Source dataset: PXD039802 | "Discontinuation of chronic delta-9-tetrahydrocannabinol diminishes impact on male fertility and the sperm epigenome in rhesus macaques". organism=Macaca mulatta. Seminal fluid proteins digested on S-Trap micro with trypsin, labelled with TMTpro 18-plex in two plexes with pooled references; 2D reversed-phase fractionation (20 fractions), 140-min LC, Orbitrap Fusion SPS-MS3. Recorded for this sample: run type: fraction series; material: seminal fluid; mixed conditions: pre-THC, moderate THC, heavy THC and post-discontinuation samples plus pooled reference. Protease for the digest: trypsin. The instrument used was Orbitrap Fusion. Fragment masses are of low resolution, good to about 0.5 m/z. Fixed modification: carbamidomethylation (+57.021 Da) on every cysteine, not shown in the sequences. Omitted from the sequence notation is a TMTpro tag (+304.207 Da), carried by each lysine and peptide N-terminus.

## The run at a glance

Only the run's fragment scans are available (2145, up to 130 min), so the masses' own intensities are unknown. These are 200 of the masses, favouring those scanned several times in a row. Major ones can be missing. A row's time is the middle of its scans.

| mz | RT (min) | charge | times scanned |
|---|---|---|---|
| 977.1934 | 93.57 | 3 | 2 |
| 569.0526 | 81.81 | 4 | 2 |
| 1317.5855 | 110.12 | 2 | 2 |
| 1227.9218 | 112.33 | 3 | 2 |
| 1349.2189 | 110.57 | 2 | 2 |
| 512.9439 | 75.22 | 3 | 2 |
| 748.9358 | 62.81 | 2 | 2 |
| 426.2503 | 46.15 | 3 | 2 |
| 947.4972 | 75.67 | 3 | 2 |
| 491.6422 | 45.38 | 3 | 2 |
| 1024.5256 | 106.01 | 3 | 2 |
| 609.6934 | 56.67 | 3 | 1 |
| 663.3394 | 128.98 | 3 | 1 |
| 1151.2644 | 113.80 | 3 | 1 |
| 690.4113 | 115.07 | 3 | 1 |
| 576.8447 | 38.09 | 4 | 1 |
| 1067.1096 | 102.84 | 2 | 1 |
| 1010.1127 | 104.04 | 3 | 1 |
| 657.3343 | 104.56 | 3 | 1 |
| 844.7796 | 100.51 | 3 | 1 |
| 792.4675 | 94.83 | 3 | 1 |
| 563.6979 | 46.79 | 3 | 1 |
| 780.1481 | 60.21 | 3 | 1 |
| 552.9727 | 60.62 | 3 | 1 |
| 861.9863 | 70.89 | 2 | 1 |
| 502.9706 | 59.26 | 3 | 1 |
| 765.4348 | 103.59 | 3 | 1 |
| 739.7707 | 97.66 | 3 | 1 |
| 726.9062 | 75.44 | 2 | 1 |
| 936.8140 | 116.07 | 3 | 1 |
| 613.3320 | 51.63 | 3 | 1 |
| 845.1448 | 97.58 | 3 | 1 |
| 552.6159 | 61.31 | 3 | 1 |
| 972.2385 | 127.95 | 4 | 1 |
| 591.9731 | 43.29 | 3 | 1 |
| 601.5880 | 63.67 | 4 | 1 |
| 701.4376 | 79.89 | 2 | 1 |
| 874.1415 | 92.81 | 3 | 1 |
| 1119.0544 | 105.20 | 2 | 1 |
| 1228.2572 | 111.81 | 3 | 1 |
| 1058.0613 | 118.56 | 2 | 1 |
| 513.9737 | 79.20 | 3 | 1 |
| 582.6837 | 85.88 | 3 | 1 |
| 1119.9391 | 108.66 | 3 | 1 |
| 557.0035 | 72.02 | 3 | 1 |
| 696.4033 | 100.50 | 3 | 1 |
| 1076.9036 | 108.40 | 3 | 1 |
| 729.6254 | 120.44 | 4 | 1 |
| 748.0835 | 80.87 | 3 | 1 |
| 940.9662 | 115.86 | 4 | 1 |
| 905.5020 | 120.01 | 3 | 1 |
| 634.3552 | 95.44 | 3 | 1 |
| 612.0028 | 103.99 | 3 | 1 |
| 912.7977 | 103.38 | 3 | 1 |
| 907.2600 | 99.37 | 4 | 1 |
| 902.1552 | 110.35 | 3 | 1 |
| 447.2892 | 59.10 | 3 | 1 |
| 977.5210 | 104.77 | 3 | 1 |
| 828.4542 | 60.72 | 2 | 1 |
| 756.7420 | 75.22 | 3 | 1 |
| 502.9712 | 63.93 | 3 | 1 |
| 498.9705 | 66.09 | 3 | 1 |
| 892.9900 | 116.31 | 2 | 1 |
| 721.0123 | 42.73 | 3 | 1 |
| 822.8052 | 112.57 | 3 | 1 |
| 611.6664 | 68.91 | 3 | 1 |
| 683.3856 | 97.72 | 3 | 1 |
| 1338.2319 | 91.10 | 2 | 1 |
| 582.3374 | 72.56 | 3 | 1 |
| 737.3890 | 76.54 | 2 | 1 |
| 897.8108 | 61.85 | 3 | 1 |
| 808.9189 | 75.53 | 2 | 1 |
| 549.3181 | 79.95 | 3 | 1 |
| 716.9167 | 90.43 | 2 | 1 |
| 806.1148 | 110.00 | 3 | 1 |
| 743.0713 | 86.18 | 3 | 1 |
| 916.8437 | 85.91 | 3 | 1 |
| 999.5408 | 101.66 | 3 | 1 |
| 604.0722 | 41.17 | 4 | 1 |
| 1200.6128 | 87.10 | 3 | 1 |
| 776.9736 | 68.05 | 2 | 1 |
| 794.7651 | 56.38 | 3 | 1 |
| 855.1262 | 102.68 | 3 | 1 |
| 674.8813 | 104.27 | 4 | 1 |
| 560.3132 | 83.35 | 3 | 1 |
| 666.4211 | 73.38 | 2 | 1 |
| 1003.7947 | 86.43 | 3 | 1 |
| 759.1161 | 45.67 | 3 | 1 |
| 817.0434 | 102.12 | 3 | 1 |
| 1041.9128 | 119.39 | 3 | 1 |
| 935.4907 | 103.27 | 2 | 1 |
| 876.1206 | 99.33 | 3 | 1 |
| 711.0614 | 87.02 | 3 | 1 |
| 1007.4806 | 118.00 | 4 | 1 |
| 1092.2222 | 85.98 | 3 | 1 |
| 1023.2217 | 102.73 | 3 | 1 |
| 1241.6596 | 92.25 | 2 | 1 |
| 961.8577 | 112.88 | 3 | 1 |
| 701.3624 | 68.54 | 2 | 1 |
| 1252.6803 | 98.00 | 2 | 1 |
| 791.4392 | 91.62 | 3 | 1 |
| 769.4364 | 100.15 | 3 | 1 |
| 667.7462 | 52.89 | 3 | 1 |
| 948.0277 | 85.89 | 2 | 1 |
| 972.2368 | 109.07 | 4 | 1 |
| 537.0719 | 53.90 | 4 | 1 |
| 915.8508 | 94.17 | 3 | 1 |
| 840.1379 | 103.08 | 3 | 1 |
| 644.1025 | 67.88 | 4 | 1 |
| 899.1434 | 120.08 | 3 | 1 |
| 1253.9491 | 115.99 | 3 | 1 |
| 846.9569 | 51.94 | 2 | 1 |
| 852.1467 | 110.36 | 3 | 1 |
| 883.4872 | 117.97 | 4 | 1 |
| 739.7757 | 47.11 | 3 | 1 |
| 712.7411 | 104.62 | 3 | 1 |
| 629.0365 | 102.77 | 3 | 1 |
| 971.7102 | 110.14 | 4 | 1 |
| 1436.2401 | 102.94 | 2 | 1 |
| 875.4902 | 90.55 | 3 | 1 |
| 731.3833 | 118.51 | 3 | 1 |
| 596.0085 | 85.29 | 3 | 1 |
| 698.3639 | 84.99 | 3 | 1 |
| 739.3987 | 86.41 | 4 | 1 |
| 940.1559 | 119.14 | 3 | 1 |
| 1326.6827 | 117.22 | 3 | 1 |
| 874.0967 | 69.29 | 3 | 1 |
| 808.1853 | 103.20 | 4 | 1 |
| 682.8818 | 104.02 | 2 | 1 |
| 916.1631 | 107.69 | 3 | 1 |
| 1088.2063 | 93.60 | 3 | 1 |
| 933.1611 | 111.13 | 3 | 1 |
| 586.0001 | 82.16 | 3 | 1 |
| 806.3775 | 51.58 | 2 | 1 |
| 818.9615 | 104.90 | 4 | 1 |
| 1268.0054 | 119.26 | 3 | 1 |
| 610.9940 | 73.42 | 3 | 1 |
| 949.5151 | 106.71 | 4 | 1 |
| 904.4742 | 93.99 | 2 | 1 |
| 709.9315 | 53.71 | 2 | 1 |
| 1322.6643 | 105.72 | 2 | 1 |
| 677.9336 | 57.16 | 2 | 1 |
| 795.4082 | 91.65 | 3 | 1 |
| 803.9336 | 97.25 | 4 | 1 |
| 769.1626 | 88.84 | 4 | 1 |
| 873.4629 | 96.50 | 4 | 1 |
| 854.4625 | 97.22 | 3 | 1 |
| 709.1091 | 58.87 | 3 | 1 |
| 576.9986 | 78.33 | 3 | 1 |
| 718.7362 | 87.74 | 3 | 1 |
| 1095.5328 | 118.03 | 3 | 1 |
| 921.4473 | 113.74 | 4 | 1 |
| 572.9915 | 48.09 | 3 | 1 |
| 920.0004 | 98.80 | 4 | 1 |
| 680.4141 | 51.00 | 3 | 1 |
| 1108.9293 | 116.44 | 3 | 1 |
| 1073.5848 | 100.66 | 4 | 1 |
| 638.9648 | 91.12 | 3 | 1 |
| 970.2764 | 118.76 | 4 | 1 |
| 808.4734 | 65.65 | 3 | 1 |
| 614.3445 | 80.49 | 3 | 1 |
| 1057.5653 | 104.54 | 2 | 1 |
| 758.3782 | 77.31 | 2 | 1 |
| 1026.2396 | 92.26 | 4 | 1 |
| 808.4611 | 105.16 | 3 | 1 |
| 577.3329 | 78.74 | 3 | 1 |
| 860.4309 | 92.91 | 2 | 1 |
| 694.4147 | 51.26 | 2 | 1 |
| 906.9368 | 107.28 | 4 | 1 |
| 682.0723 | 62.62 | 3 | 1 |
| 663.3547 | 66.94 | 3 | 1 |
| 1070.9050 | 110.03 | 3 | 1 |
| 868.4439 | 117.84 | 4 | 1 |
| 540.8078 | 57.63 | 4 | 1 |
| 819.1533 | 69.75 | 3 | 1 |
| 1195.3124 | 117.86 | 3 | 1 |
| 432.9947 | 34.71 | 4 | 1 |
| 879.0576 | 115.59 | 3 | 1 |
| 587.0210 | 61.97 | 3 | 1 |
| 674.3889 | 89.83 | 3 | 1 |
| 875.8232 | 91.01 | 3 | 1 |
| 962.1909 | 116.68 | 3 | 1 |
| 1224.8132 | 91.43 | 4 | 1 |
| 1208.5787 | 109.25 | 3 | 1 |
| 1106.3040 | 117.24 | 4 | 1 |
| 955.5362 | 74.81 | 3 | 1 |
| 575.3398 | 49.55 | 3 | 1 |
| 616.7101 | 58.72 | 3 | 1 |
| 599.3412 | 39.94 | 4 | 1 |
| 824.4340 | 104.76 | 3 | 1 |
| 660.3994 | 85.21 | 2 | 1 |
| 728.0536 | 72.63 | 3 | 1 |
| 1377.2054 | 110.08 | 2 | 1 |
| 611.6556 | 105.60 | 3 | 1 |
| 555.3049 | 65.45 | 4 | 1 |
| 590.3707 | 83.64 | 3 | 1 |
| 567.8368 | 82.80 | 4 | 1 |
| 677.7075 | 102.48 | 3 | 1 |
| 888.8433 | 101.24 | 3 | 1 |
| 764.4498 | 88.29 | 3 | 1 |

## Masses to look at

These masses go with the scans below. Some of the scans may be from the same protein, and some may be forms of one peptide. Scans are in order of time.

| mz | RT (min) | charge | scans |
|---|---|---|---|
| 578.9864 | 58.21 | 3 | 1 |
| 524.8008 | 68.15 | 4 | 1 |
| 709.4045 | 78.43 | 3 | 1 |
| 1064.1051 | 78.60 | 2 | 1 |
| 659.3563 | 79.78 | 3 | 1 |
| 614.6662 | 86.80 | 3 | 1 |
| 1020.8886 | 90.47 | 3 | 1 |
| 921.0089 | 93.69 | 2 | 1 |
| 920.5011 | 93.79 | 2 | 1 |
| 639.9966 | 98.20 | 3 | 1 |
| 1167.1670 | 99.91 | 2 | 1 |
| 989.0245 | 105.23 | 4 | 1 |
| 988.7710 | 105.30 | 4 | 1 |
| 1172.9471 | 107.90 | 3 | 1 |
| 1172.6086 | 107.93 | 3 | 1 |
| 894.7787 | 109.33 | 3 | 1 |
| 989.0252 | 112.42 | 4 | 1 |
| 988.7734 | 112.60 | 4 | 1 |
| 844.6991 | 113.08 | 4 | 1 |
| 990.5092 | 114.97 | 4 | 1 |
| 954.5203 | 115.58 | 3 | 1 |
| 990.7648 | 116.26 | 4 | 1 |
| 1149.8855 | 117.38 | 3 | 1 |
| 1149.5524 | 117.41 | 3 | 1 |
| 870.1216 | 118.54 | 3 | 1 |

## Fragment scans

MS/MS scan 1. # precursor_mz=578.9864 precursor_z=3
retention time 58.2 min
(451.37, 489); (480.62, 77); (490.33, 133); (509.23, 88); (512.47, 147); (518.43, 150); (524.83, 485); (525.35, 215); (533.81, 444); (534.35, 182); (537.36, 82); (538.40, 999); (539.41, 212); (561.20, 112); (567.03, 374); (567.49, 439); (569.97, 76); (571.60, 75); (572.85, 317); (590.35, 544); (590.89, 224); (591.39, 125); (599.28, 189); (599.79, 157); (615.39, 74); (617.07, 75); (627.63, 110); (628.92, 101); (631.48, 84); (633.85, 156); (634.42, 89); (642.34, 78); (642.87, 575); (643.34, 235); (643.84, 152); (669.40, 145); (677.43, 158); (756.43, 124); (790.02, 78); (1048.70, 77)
Peak assignments: 451.37 -> y1 | 538.40 -> y2 | 669.40 -> y3 | 756.43 -> y4 | 677.43 -> b3 | 490.33 -> b6++ | 533.81 -> b7++ | 599.28 -> b8++ | 642.87 -> b9++ | 1048.70 -> b7-H2O | 524.83 -> b7-H2O++ | 590.35 -> b8-H2O++ | 633.85 -> b9-H2O++ | 539.41 -> y2 iso1
Call: IMQSSQSMSK, probability 99%
Protein: Attractin (ATRN, F6X837)

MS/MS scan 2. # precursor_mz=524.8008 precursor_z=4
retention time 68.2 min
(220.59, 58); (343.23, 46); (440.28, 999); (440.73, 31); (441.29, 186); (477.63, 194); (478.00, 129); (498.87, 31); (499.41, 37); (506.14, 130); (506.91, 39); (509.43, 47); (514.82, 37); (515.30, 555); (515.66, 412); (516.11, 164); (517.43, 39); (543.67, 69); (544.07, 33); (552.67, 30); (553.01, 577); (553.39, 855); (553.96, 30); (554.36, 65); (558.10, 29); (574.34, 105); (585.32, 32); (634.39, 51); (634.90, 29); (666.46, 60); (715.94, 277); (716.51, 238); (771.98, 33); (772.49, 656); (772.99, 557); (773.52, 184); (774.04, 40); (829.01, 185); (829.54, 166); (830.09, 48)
Peak assignments: 343.23 -> y3 | 440.28 -> y4 | 553.39 -> y5 | 666.46 -> y6 | 829.54 -> y7 | 634.39 -> b9++ | 715.94 -> b10++ | 477.63 -> b10+++ | 772.49 -> b11++ | 515.66 -> b11+++ | 829.01 -> b12++ | 553.01 -> b12+++
Call: GVAMHRPDVYLLPPAR, probability 90%
Protein: Ig-like domain-containing protein (EGK_18625, G7MWV9)

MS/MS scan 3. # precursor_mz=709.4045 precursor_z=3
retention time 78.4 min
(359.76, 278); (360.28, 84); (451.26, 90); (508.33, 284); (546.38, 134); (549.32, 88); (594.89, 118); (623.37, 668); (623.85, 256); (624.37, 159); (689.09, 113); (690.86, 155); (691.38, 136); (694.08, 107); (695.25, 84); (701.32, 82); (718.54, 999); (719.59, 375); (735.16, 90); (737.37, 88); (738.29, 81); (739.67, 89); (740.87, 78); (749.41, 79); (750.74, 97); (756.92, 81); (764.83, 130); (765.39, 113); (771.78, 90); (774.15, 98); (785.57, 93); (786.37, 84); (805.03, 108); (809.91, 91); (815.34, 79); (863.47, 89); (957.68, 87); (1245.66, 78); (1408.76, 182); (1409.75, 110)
Peak assignments: 451.26 -> y1 | 508.33 -> y2 | 718.54 -> y4 | 359.76 -> y4++ | 546.38 -> b2 | 957.68 -> b6 | 594.89 -> b8++ | 1245.66 -> b9 | 623.37 -> b9++ | 1408.76 -> b10 | 809.91 -> b12++ | 863.47 -> y5-H2O | 719.59 -> y4 iso1 | 1409.75 -> b10 iso1
Call: IQPTNVCAGYPLGK, probability 99%
Protein: Acrosin (ACR, F7G426)

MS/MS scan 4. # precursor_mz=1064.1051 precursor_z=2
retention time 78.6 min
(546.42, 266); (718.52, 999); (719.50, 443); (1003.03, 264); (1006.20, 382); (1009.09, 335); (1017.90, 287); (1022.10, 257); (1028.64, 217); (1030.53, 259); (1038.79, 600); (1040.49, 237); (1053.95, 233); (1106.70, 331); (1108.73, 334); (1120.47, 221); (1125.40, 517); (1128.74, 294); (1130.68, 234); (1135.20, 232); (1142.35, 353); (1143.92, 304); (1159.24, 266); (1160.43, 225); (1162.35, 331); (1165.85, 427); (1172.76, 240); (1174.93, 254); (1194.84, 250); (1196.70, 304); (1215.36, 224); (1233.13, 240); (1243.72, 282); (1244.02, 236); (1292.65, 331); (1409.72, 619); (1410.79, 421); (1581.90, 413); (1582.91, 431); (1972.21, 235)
Peak assignments: 718.52 -> y4 | 1581.90 -> y12 | 546.42 -> b2 | 1409.72 -> b10 | 1172.76 -> b8-NH3 | 719.50 -> y4 iso1 | 1410.79 -> b10 iso1 | 1582.91 -> y12 iso1
Call: IQPTN(+0.98)VCAGYPLGK, probability 40%; alternatively AWRSNSRSQEGIK, probability 5%
Protein: Acrosin (ACR, F7G426), if the peptide is right

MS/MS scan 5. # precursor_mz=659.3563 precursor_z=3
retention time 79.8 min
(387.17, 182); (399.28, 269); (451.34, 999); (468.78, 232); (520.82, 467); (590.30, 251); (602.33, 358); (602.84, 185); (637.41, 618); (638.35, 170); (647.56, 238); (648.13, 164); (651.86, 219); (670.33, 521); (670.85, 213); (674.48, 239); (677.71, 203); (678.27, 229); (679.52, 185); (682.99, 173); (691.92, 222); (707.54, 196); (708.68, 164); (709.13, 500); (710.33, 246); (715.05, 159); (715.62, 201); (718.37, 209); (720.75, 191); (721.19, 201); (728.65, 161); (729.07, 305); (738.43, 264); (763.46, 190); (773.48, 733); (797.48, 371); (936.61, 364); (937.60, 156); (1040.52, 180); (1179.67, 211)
Peak assignments: 451.34 -> y1 | 637.41 -> y2 | 797.48 -> y3 | 399.28 -> y3++ | 1040.52 -> y5 | 520.82 -> y5++ | 602.33 -> y6++ | 651.86 -> y7++ | 674.48 -> b4 | 773.48 -> b5 | 387.17 -> b5++ | 936.61 -> b6 | 468.78 -> b6++ | 1179.67 -> b8 | 590.30 -> b8++ | 670.33 -> b9++ | 763.46 -> b10++ | 638.35 -> y2 iso1 | 937.60 -> b6 iso1
Call: AGLQVYN(+0.98)QCWK, probability 60%; alternatively AGLQVYNQ(+0.98)CWK, probability 35%
The doubt is over which residue is modified.
Protein: CD59 glycoprotein (C14H11orf91, A0A5F8AJX4)

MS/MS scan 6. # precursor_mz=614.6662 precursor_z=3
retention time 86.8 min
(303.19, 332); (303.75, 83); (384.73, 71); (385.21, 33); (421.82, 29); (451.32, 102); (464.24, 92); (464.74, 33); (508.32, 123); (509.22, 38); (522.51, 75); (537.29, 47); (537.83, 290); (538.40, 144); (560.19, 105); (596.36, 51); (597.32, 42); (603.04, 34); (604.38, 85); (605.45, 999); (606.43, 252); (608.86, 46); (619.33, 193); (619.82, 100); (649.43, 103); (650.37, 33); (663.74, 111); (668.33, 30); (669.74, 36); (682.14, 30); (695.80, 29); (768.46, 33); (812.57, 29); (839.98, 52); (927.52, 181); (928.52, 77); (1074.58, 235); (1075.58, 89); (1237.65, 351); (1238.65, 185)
Peak assignments: 451.32 -> y1 | 508.32 -> y2 | 605.45 -> y3 | 303.19 -> y3++ | 768.46 -> y4 | 384.73 -> y4++ | 649.43 -> b3 | 812.57 -> b4 | 927.52 -> b5 | 464.24 -> b5++ | 1074.58 -> b6 | 537.83 -> b6++ | 1237.65 -> b7 | 619.33 -> b7++ | 608.86 -> p-H2O+++ | 509.22 -> y2 iso1 | 606.43 -> y3 iso1 | 650.37 -> b3 iso1 | 928.52 -> b5 iso1 | 1075.58 -> b6 iso1 | 1238.65 -> b7 iso1
Call: CLAYDFYPGK, probability 99%
Protein: Zinc-alpha-2-glycoprotein (AZGP1, F6YWS9)

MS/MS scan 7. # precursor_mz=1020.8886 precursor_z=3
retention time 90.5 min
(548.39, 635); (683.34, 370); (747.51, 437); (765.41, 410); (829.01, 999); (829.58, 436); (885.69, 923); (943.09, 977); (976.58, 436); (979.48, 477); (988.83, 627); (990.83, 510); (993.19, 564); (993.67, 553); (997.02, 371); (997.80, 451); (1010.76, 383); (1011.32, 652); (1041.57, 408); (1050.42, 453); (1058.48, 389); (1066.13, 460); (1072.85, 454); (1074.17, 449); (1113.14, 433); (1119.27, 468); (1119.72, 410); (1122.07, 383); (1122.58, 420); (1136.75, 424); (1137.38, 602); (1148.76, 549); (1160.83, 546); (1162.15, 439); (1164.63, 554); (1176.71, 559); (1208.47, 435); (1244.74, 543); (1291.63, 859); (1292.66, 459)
Peak assignments: 548.39 -> y2 | 765.41 -> y4 | 1176.71 -> y7 | 1291.63 -> y8 | 829.01 -> b9++ | 885.69 -> b10++ | 943.09 -> b11++ | 993.67 -> b12++ | 1148.76 -> b14++ | 747.51 -> b8++ or y4-H2O | 1292.66 -> y8 iso1
Call: TDKELAVQYLN(+0.98)TFYGCPK, probability 90%
Protein: 72 kDa type IV collagenase (MMP2, H9Z1R6)

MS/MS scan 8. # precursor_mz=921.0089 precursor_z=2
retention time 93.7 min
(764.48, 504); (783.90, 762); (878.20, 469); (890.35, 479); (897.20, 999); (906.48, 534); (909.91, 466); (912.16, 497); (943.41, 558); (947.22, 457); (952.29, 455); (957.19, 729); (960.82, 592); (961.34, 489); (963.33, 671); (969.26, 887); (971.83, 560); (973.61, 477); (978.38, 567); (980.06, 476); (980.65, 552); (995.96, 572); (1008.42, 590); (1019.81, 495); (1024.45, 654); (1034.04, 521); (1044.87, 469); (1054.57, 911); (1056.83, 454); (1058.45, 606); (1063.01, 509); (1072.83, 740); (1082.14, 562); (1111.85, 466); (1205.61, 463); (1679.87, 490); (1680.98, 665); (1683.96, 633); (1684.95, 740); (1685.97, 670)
Peak assignments: 764.48 -> b4
Call: SIMQSQSLMLELR picked at isotope +1, probability 40%; alternatively RTEMENEFVLIR, probability 5%
More than one sequence is compatible with the scan.
Protein: C1q and TNF related 1 (C1QTNF1, A0A5F8A1D6), if the peptide is right

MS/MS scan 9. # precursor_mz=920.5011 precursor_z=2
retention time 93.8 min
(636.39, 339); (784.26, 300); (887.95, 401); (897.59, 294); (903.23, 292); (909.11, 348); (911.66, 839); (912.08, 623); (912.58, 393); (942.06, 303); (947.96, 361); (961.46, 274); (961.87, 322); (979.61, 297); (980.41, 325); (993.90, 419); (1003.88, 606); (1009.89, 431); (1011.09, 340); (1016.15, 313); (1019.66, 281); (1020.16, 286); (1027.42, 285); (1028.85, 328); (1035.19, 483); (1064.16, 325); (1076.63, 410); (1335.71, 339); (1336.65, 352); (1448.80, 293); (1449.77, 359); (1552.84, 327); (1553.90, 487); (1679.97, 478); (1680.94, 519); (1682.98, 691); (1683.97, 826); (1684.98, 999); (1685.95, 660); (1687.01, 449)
Peak assignments: 1076.63 -> y9 | 1335.71 -> y11 | 1448.80 -> y12 | 636.39 -> b3 | 979.61 -> b6 | 1552.84 -> b11 | 961.46 -> b6-H2O | 911.66 -> p-H2O++ | 1336.65 -> y11 iso1
Call: SIMQSQSLMLELR, probability 99%
Protein: C1q and TNF related 1 (C1QTNF1, A0A5F8A1D6)

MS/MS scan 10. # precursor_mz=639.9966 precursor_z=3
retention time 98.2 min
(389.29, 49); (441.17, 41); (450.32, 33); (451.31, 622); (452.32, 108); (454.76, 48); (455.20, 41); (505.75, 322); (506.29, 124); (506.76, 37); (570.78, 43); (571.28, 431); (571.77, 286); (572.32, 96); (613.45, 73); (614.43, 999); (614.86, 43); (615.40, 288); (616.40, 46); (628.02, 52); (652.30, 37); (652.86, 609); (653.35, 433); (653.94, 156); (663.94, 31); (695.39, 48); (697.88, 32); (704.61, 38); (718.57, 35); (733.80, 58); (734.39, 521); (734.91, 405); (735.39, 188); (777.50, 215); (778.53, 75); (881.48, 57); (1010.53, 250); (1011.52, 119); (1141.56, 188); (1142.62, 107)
Peak assignments: 451.31 -> y1 | 614.43 -> y2 | 777.50 -> y3 | 389.29 -> y3++ | 454.76 -> y4++ | 695.39 -> b4 | 881.48 -> b5 | 441.17 -> b5++ | 1010.53 -> b6 | 505.75 -> b6++ | 1141.56 -> b7 | 571.28 -> b7++ | 652.86 -> b8++ | 734.39 -> b9++ | 452.32 -> y1 iso1 | 778.53 -> y3 iso1 | 1011.52 -> b6 iso1 | 1142.62 -> b7 iso1
Call: GAFDWEMYYK, probability 99%
Protein: Polypeptide N-acetylgalactosaminyltransferase (GALNT10, F7BKN0)

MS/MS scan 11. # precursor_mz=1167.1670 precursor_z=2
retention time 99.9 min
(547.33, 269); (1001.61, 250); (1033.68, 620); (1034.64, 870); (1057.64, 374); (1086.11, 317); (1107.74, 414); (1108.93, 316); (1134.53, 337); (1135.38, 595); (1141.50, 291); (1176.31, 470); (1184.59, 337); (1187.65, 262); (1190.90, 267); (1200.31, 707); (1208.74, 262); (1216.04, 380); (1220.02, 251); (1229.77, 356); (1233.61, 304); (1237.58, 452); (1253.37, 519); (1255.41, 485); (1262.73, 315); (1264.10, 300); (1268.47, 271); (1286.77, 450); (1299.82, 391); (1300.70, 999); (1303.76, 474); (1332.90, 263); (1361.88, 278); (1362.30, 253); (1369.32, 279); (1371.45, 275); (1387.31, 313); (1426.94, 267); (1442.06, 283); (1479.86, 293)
Peak assignments: 1033.68 -> y7 | 1332.90 -> y10 | 547.33 -> b2 | 1184.59 -> b8 | 1299.82 -> b9
Call: EIPAWVALDPAAQNTK picked at isotope +1, probability 55%
Protein: Zinc-alpha-2-glycoprotein (AZGP1, F6YWS9), if the peptide is right

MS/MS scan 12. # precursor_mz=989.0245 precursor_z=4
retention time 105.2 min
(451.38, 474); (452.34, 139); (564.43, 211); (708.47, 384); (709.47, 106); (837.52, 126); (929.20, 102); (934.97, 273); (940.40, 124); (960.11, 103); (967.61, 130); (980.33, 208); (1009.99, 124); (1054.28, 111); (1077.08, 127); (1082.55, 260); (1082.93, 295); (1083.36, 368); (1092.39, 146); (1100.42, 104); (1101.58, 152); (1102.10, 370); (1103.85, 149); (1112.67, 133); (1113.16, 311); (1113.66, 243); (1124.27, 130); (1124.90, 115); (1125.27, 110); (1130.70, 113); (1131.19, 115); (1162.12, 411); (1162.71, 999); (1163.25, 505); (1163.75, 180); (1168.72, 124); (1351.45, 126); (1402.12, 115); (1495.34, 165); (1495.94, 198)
Peak assignments: 451.38 -> y1 | 564.43 -> y2 | 708.47 -> y4 | 837.52 -> y5 | 1112.67 -> b14++ | 1162.12 -> b15++ | 1054.28 -> b13-H2O++ | 1103.85 -> b14-H2O++ | 452.34 -> y1 iso1 | 709.47 -> y4 iso1
Call: MLLADQGQSWKEEVVTM(+15.99)ETWQEGSLK picked at isotope +1, probability 35%; alternatively MLLADQGQ(+0.98)SWKEEVVTM(+15.99)ETWQEGSLK, probability 10%; alternatively MLLADQ(+0.98)GQSWKEEVVTM(+15.99)ETWQEGSLK, probability 10%
Protein: Glutathione S-transferase P (GSTP1, Q28514), if the peptide is right

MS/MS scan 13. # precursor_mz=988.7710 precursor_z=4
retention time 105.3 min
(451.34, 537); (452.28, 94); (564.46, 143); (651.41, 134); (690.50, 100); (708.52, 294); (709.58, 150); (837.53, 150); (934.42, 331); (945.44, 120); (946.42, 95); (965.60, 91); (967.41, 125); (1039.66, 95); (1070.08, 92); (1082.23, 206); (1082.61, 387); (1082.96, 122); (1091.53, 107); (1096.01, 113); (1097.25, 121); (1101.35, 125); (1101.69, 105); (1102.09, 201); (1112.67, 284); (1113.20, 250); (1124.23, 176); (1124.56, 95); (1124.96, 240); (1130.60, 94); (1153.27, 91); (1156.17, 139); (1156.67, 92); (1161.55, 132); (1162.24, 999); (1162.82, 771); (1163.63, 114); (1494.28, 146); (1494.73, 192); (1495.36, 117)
Peak assignments: 451.34 -> y1 | 564.46 -> y2 | 651.41 -> y3 | 708.52 -> y4 | 837.53 -> y5 | 965.60 -> y6 | 1161.55 -> b8 | 934.42 -> b11++ | 1112.67 -> b14++ | 1162.24 -> b15++ | 1494.73 -> b20++ | 690.50 -> y4-H2O | 1153.27 -> b15-H2O++ | 452.28 -> y1 iso1 | 709.58 -> y4 iso1
Call: MLLADQGQSWKEEVVTM(+15.99)ETWQEGSLK, probability 85%
Protein: Glutathione S-transferase P (GSTP1, Q28514)

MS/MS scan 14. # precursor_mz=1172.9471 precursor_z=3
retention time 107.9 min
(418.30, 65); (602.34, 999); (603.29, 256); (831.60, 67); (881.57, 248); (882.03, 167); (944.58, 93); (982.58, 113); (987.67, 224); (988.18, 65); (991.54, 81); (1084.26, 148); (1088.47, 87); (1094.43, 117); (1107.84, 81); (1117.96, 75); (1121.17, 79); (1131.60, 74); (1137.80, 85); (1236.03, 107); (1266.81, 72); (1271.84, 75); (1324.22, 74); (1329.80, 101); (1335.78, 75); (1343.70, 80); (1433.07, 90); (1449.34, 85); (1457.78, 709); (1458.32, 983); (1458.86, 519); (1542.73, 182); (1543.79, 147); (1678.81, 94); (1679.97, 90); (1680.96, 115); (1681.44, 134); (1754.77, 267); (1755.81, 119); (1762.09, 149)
Peak assignments: 602.34 -> y5 | 1088.47 -> y9 | 1542.73 -> y12 | 1754.77 -> y14 | 1094.43 -> y15++ | 418.30 -> b1 | 831.60 -> b5 | 944.58 -> b6 | 1329.80 -> b9 | 1762.09 -> b10 | 881.57 -> b10++ | 987.67 -> b12++ | 1335.78 -> b17++ | 1457.78 -> b19++ | 603.29 -> y5 iso1 | 1543.79 -> y12 iso1 | 1755.81 -> y14 iso1
Call: IIQTALQQEKPDFCFLEEDPGICR picked at isotope +1, probability 90%
Protein: Tissue factor pathway inhibitor (TFPI, Q28864)

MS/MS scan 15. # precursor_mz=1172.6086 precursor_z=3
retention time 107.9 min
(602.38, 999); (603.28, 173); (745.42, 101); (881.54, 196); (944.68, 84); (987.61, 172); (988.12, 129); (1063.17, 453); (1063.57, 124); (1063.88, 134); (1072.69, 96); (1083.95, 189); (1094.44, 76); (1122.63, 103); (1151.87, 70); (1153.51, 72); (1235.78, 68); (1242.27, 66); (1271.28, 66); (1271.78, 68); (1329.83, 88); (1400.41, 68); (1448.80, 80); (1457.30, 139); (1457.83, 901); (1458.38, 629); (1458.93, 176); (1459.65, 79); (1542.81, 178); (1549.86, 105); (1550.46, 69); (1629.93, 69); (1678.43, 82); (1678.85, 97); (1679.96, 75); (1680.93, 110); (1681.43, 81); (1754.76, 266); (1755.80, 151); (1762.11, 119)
Peak assignments: 602.38 -> y5 | 1235.78 -> y10 | 1542.81 -> y12 | 1754.76 -> y14 | 1094.44 -> y15++ | 1549.86 -> y23++ | 944.68 -> b6 | 1072.69 -> b7 | 1329.83 -> b9 | 1762.11 -> b10 | 881.54 -> b10++ | 987.61 -> b12++ | 1271.28 -> b16++ | 1400.41 -> b18++ | 1457.83 -> b19++ | 1448.80 -> b19-H2O++ | 603.28 -> y5 iso1 | 1755.80 -> y14 iso1
Call: IIQTALQQEKPDFCFLEEDPGICR, probability 90%
Protein: Tissue factor pathway inhibitor (TFPI, Q28864)

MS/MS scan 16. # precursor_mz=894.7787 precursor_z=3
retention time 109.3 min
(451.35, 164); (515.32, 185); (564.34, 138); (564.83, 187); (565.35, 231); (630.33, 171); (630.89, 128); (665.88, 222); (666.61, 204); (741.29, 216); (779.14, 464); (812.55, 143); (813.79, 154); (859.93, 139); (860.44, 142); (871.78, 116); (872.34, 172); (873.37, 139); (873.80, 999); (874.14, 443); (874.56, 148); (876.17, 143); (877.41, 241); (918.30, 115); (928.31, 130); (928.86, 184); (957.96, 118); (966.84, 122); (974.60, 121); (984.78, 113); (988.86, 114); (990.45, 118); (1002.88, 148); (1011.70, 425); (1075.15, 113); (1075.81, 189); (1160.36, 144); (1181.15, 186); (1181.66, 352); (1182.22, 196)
Peak assignments: 918.30 -> y7 | 665.88 -> b10++ | 1075.15 -> b17++ | 1181.15 -> b19++ | 873.80 -> b14-H2O++
Call: EEAQLATVLAYALSSHCPDM(+15.99)R, probability 60%
Protein: Beta-1,4-glucuronyltransferase 1 (B4GAT1, G7NC61), if the peptide is right

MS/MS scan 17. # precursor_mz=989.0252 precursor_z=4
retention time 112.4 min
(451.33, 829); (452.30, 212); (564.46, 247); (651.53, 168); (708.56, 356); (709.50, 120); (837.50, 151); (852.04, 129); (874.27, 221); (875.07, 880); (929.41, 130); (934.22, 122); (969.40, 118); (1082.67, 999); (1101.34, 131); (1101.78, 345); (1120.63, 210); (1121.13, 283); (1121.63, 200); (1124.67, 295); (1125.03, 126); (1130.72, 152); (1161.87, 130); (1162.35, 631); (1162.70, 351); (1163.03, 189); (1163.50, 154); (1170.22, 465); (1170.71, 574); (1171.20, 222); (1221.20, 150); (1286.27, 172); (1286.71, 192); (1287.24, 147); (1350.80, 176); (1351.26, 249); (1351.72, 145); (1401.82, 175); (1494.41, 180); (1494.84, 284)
Peak assignments: 451.33 -> y1 | 564.46 -> y2 | 651.53 -> y3 | 708.56 -> y4 | 837.50 -> y5 | 1120.63 -> b14++ | 1170.22 -> b15++ | 1286.27 -> b17++ | 1350.80 -> b18++ | 1494.41 -> b20++ | 709.50 -> y4 iso1
Call: M(+15.99)LLADQGQSWKEEVVTMETWQEGSLK picked at isotope +1, probability 35%; alternatively M(+15.99)LLADQ(+0.98)GQSWKEEVVTMETWQEGSLK, probability 20%; alternatively M(+15.99)LLADQGQ(+0.98)SWKEEVVTMETWQEGSLK, probability 20%
Protein: Glutathione S-transferase P (GSTP1, Q28514), if the peptide is right

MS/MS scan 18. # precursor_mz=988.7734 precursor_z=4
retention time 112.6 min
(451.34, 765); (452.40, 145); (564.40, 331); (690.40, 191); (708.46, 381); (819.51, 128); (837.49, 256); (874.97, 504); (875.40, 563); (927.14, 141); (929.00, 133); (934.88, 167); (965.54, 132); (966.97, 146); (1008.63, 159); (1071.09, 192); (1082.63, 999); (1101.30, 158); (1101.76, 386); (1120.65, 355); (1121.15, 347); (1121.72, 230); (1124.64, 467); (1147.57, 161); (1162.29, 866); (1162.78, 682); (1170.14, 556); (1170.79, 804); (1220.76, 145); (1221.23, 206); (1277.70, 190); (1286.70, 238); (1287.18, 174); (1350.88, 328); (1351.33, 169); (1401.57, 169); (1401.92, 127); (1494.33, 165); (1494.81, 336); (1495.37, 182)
Same precursor as scan 13, but 7 min later. A modification may sit on another residue here, which would move the fragments between the two sites. The peaks in common include that scan's b20++, y1, y2, y4, y5 and y6.
Peak assignments: 451.34 -> y1 | 564.40 -> y2 | 708.46 -> y4 | 837.49 -> y5 | 965.54 -> y6 | 1071.09 -> b13++ | 1120.65 -> b14++ | 1170.14 -> b15++ | 1220.76 -> b16++ | 1350.88 -> b18++ | 1401.57 -> b19++ | 1494.33 -> b20++ | 690.40 -> y4-H2O | 819.51 -> y5-H2O
Call: M(+15.99)LLADQGQSWKEEVVTMETWQEGSLK, probability 90%
Protein: Glutathione S-transferase P (GSTP1, Q28514)

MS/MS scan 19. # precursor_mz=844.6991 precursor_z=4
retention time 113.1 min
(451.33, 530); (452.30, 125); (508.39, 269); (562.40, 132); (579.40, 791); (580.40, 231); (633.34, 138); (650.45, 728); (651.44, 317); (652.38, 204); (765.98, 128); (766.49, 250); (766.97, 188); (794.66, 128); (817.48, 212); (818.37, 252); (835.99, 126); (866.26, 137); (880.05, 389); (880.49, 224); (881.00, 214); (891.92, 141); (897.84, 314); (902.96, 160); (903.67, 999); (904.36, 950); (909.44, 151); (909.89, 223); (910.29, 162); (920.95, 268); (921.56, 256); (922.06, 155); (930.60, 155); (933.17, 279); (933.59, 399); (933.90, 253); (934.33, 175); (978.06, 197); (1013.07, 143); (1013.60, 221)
Peak assignments: 451.33 -> y1 | 579.40 -> y2 | 650.45 -> y3 | 633.34 -> b3 | 817.48 -> b5 | 930.60 -> b6 | 880.05 -> b13++ | 562.40 -> b2 or y2-NH3 | 452.30 -> y1 iso1 | 580.40 -> y2 iso1 | 651.44 -> y3 iso1
Call: QEALALMNQNLDIYEQQVM(+15.99)TAAQK picked at isotope +1, probability 85%
Protein: Biotinidase (BTD, A0A1D5Q9Y5)

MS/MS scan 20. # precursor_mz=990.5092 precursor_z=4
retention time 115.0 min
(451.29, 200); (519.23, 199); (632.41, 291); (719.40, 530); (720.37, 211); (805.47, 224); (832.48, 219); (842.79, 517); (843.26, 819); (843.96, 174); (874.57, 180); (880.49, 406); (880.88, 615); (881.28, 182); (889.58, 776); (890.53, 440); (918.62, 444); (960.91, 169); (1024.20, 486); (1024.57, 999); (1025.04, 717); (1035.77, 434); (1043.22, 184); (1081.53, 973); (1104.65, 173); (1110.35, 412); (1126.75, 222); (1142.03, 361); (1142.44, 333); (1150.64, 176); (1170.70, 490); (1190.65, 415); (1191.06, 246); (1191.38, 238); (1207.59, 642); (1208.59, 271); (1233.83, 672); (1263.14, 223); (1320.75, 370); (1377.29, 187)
Peak assignments: 519.23 -> y4 | 632.41 -> y5 | 719.40 -> y6 | 832.48 -> y7 | 889.58 -> y8 | 1150.64 -> y10 | 1207.59 -> y11 | 1320.75 -> y12 | 1035.77 -> b16++ | 1142.03 -> b18++ | 805.47 -> b19+++ | 842.79 -> b20+++ | 880.88 -> b21+++ | 1024.57 -> b25+++ | 1043.22 -> b26+++ | 1191.06 -> b30+++ | 720.37 -> y6 iso1 | 890.53 -> y8 iso1 | 1208.59 -> y11 iso1
Call: HQDILQPVAGPGHWNDPDMLLIGNFGLSLEQSR, probability 90%
Protein: Alpha-galactosidase (EGK_03105, G7N431)

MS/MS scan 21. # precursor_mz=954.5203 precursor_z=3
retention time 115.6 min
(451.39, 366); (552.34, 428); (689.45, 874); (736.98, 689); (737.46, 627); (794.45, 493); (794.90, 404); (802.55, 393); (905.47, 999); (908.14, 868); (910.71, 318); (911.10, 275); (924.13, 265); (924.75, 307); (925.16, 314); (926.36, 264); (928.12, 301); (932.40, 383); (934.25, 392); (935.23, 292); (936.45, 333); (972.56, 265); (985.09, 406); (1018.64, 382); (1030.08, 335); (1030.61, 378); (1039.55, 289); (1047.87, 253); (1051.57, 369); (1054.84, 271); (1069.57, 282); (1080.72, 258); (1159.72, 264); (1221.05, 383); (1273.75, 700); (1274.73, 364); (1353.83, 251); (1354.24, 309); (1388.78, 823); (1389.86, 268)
Peak assignments: none made
Call: no confident match

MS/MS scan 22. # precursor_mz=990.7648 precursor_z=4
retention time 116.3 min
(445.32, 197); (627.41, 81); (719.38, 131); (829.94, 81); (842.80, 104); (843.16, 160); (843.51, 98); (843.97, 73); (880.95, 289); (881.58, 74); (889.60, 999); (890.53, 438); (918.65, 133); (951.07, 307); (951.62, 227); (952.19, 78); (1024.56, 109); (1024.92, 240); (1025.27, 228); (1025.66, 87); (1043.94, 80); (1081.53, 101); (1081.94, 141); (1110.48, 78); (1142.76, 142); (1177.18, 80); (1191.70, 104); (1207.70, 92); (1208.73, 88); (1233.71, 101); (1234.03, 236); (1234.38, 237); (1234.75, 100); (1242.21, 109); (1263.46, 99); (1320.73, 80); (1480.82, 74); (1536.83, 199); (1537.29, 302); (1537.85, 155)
Peak assignments: 719.38 -> y6 | 889.60 -> y8 | 445.32 -> y8++ | 1207.70 -> y11 | 1320.73 -> y12 | 1263.46 -> b20++ | 842.80 -> b20+++ | 1024.56 -> b25+++ | 890.53 -> y8 iso1 | 1208.73 -> y11 iso1
Call: HQDILQPVAGPGHWNDPDMLLIGNFGLSLEQSR picked at isotope +1, probability 40%
Protein: Alpha-galactosidase (EGK_03105, G7N431), if the peptide is right

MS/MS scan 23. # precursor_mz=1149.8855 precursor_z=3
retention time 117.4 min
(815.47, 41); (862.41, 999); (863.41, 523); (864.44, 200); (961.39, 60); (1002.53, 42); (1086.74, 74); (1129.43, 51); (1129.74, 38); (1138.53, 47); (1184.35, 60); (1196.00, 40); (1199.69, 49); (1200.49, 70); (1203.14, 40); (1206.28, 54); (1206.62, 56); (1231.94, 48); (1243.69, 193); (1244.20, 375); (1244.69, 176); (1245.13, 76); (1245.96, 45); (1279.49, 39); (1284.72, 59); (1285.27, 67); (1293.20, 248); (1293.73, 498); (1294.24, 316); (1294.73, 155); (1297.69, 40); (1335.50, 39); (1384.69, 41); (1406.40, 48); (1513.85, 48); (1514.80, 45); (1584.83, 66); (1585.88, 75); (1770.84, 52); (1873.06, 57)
Peak assignments: 862.41 -> y7 | 961.39 -> y8 | 1199.69 -> b8 | 1513.85 -> b11 | 1584.83 -> b12 | 1770.84 -> b13 | 1243.69 -> b20++ | 1293.20 -> b21++ | 863.41 -> y7 iso1 | 1514.80 -> b11 iso1 | 1585.88 -> b12 iso1
Call: GFYDLDALNEAAWTSAQSQLVPCNVCGR picked at isotope +1, probability 25%; alternatively GFYDLDALNEAAWTSAQSQ(+0.98)LVPCNVCGR, probability 20%; alternatively GFYDLDALN(+0.98)EAAWTSAQSQLVPCNVCGR, probability 15%; alternatively GFYDLDALNEAAWTSAQ(+0.98)SQLVPCNVCGR, probability 15%
Protein: Zinc finger protein 475 (ZNF475, A0A1D5Q0V3), if the peptide is right

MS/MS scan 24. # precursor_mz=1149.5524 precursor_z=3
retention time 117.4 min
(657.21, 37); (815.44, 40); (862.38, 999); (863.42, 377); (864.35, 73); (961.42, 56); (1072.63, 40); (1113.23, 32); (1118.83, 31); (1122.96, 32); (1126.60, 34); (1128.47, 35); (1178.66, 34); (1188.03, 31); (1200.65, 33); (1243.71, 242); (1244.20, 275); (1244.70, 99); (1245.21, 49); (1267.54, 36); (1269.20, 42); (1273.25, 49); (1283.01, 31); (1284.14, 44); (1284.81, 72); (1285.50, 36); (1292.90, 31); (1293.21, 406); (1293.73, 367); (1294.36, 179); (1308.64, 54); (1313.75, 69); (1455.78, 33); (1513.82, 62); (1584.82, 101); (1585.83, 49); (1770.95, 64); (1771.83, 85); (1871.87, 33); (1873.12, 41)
Peak assignments: 862.38 -> y7 | 961.42 -> y8 | 1313.75 -> b9 | 1513.82 -> b11 | 1584.82 -> b12 | 1770.95 -> b13 | 1871.87 -> b14 | 1243.71 -> b20++ | 1293.21 -> b21++ | 1284.14 -> b21-H2O++ | 863.42 -> y7 iso1 | 1585.83 -> b12 iso1 | 1771.83 -> b13 iso1
Call: GFYDLDALNEAAWTSAQSQLVPCNVCGR, probability 90%
Protein: Zinc finger protein 475 (ZNF475, A0A1D5Q0V3)

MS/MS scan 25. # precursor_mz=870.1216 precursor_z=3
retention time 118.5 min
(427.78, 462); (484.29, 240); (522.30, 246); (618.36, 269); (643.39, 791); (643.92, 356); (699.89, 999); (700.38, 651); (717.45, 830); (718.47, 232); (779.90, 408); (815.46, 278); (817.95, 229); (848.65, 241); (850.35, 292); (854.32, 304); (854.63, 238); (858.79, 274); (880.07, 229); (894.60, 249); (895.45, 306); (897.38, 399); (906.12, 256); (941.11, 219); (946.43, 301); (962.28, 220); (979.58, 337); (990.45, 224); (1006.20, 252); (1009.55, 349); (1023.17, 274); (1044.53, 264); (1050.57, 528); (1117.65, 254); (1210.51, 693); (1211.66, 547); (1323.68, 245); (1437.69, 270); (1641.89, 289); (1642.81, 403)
Peak assignments: 522.30 -> y4 | 850.35 -> y7 | 979.58 -> y8 | 1050.57 -> y9 | 1210.51 -> y10 | 1323.68 -> y11 | 1437.69 -> y12 | 1641.89 -> y14 | 946.43 -> y16++ | 618.36 -> b3 | 717.45 -> b4 | 854.63 -> b5 | 427.78 -> b5++ | 484.29 -> b6++ | 643.39 -> b9++ | 699.89 -> b10++ | 779.90 -> b11++ | 815.46 -> b12++ | 880.07 -> b13++ | 1044.53 -> b16++ | 1117.65 -> b17++ | 718.47 -> b4 iso1 | 1211.66 -> y10 iso1
Call: ELAVHLGFNLCAEEQAFLSR, probability 99%
Protein: Phospholipase A2 (PLA2G4D, A0A1D5R1B7)

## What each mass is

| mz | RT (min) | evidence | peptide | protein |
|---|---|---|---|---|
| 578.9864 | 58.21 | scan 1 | IMQSSQSMSK | ATRN |
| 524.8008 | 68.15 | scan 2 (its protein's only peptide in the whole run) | GVAMHRPDVYLLPPAR | Ig-like domain-containing protein (G7MWV9) (rests on one peptide) |
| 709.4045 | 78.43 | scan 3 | IQPTNVCAGYPLGK | ACR |
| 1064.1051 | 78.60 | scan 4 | IQPTN(+0.98)VCAGYPLGK (only a guess) | ACR, if the peptide is right |
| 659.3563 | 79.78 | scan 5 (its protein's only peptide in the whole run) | AGLQVYN(+0.98)QCWK (site uncertain) | C14H11orf91 (rests on one peptide) |
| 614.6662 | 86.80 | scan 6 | CLAYDFYPGK | AZGP1 |
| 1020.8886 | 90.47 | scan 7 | TDKELAVQYLN(+0.98)TFYGCPK | MMP2 |
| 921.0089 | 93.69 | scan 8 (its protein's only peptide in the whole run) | SIMQSQSLMLELR picked at isotope +1 (only a guess) | C1QTNF1, if the peptide is right (rests on one peptide) |
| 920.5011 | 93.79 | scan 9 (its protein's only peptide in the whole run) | SIMQSQSLMLELR | C1QTNF1 (rests on one peptide) |
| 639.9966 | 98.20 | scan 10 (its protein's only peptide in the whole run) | GAFDWEMYYK | GALNT10 (rests on one peptide) |
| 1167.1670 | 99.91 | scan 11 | EIPAWVALDPAAQNTK picked at isotope +1 (uncertain) | AZGP1, if the peptide is right |
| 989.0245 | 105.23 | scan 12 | MLLADQGQSWKEEVVTM(+15.99)ETWQEGSLK picked at isotope +1 (only a guess) | GSTP1, if the peptide is right |
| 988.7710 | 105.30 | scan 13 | MLLADQGQSWKEEVVTM(+15.99)ETWQEGSLK | GSTP1 |
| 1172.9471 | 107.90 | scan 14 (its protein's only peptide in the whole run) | IIQTALQQEKPDFCFLEEDPGICR picked at isotope +1 | TFPI (rests on one peptide) |
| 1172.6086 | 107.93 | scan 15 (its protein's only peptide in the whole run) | IIQTALQQEKPDFCFLEEDPGICR | TFPI (rests on one peptide) |
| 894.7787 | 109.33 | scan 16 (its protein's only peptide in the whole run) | EEAQLATVLAYALSSHCPDM(+15.99)R (uncertain) | B4GAT1, if the peptide is right (rests on one peptide) |
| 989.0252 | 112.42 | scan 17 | M(+15.99)LLADQGQSWKEEVVTMETWQEGSLK picked at isotope +1 (only a guess) | GSTP1, if the peptide is right |
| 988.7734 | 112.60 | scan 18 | M(+15.99)LLADQGQSWKEEVVTMETWQEGSLK | GSTP1 |
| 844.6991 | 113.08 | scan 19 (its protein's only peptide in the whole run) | QEALALMNQNLDIYEQQVM(+15.99)TAAQK picked at isotope +1 | BTD (rests on one peptide) |
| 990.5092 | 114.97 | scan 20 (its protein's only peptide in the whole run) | HQDILQPVAGPGHWNDPDMLLIGNFGLSLEQSR | Alpha-galactosidase (G7N431) (rests on one peptide) |
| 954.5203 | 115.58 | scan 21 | unlabelled | - |
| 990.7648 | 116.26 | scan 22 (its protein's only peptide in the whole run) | HQDILQPVAGPGHWNDPDMLLIGNFGLSLEQSR picked at isotope +1 (only a guess) | Alpha-galactosidase (G7N431), if the peptide is right (rests on one peptide) |
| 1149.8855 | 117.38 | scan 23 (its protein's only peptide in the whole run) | GFYDLDALNEAAWTSAQSQLVPCNVCGR picked at isotope +1 (only a guess) | ZNF475, if the peptide is right (rests on one peptide) |
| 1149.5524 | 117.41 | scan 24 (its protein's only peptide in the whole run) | GFYDLDALNEAAWTSAQSQLVPCNVCGR | ZNF475 (rests on one peptide) |
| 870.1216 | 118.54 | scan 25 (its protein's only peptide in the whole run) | ELAVHLGFNLCAEEQAFLSR | PLA2G4D (rests on one peptide) |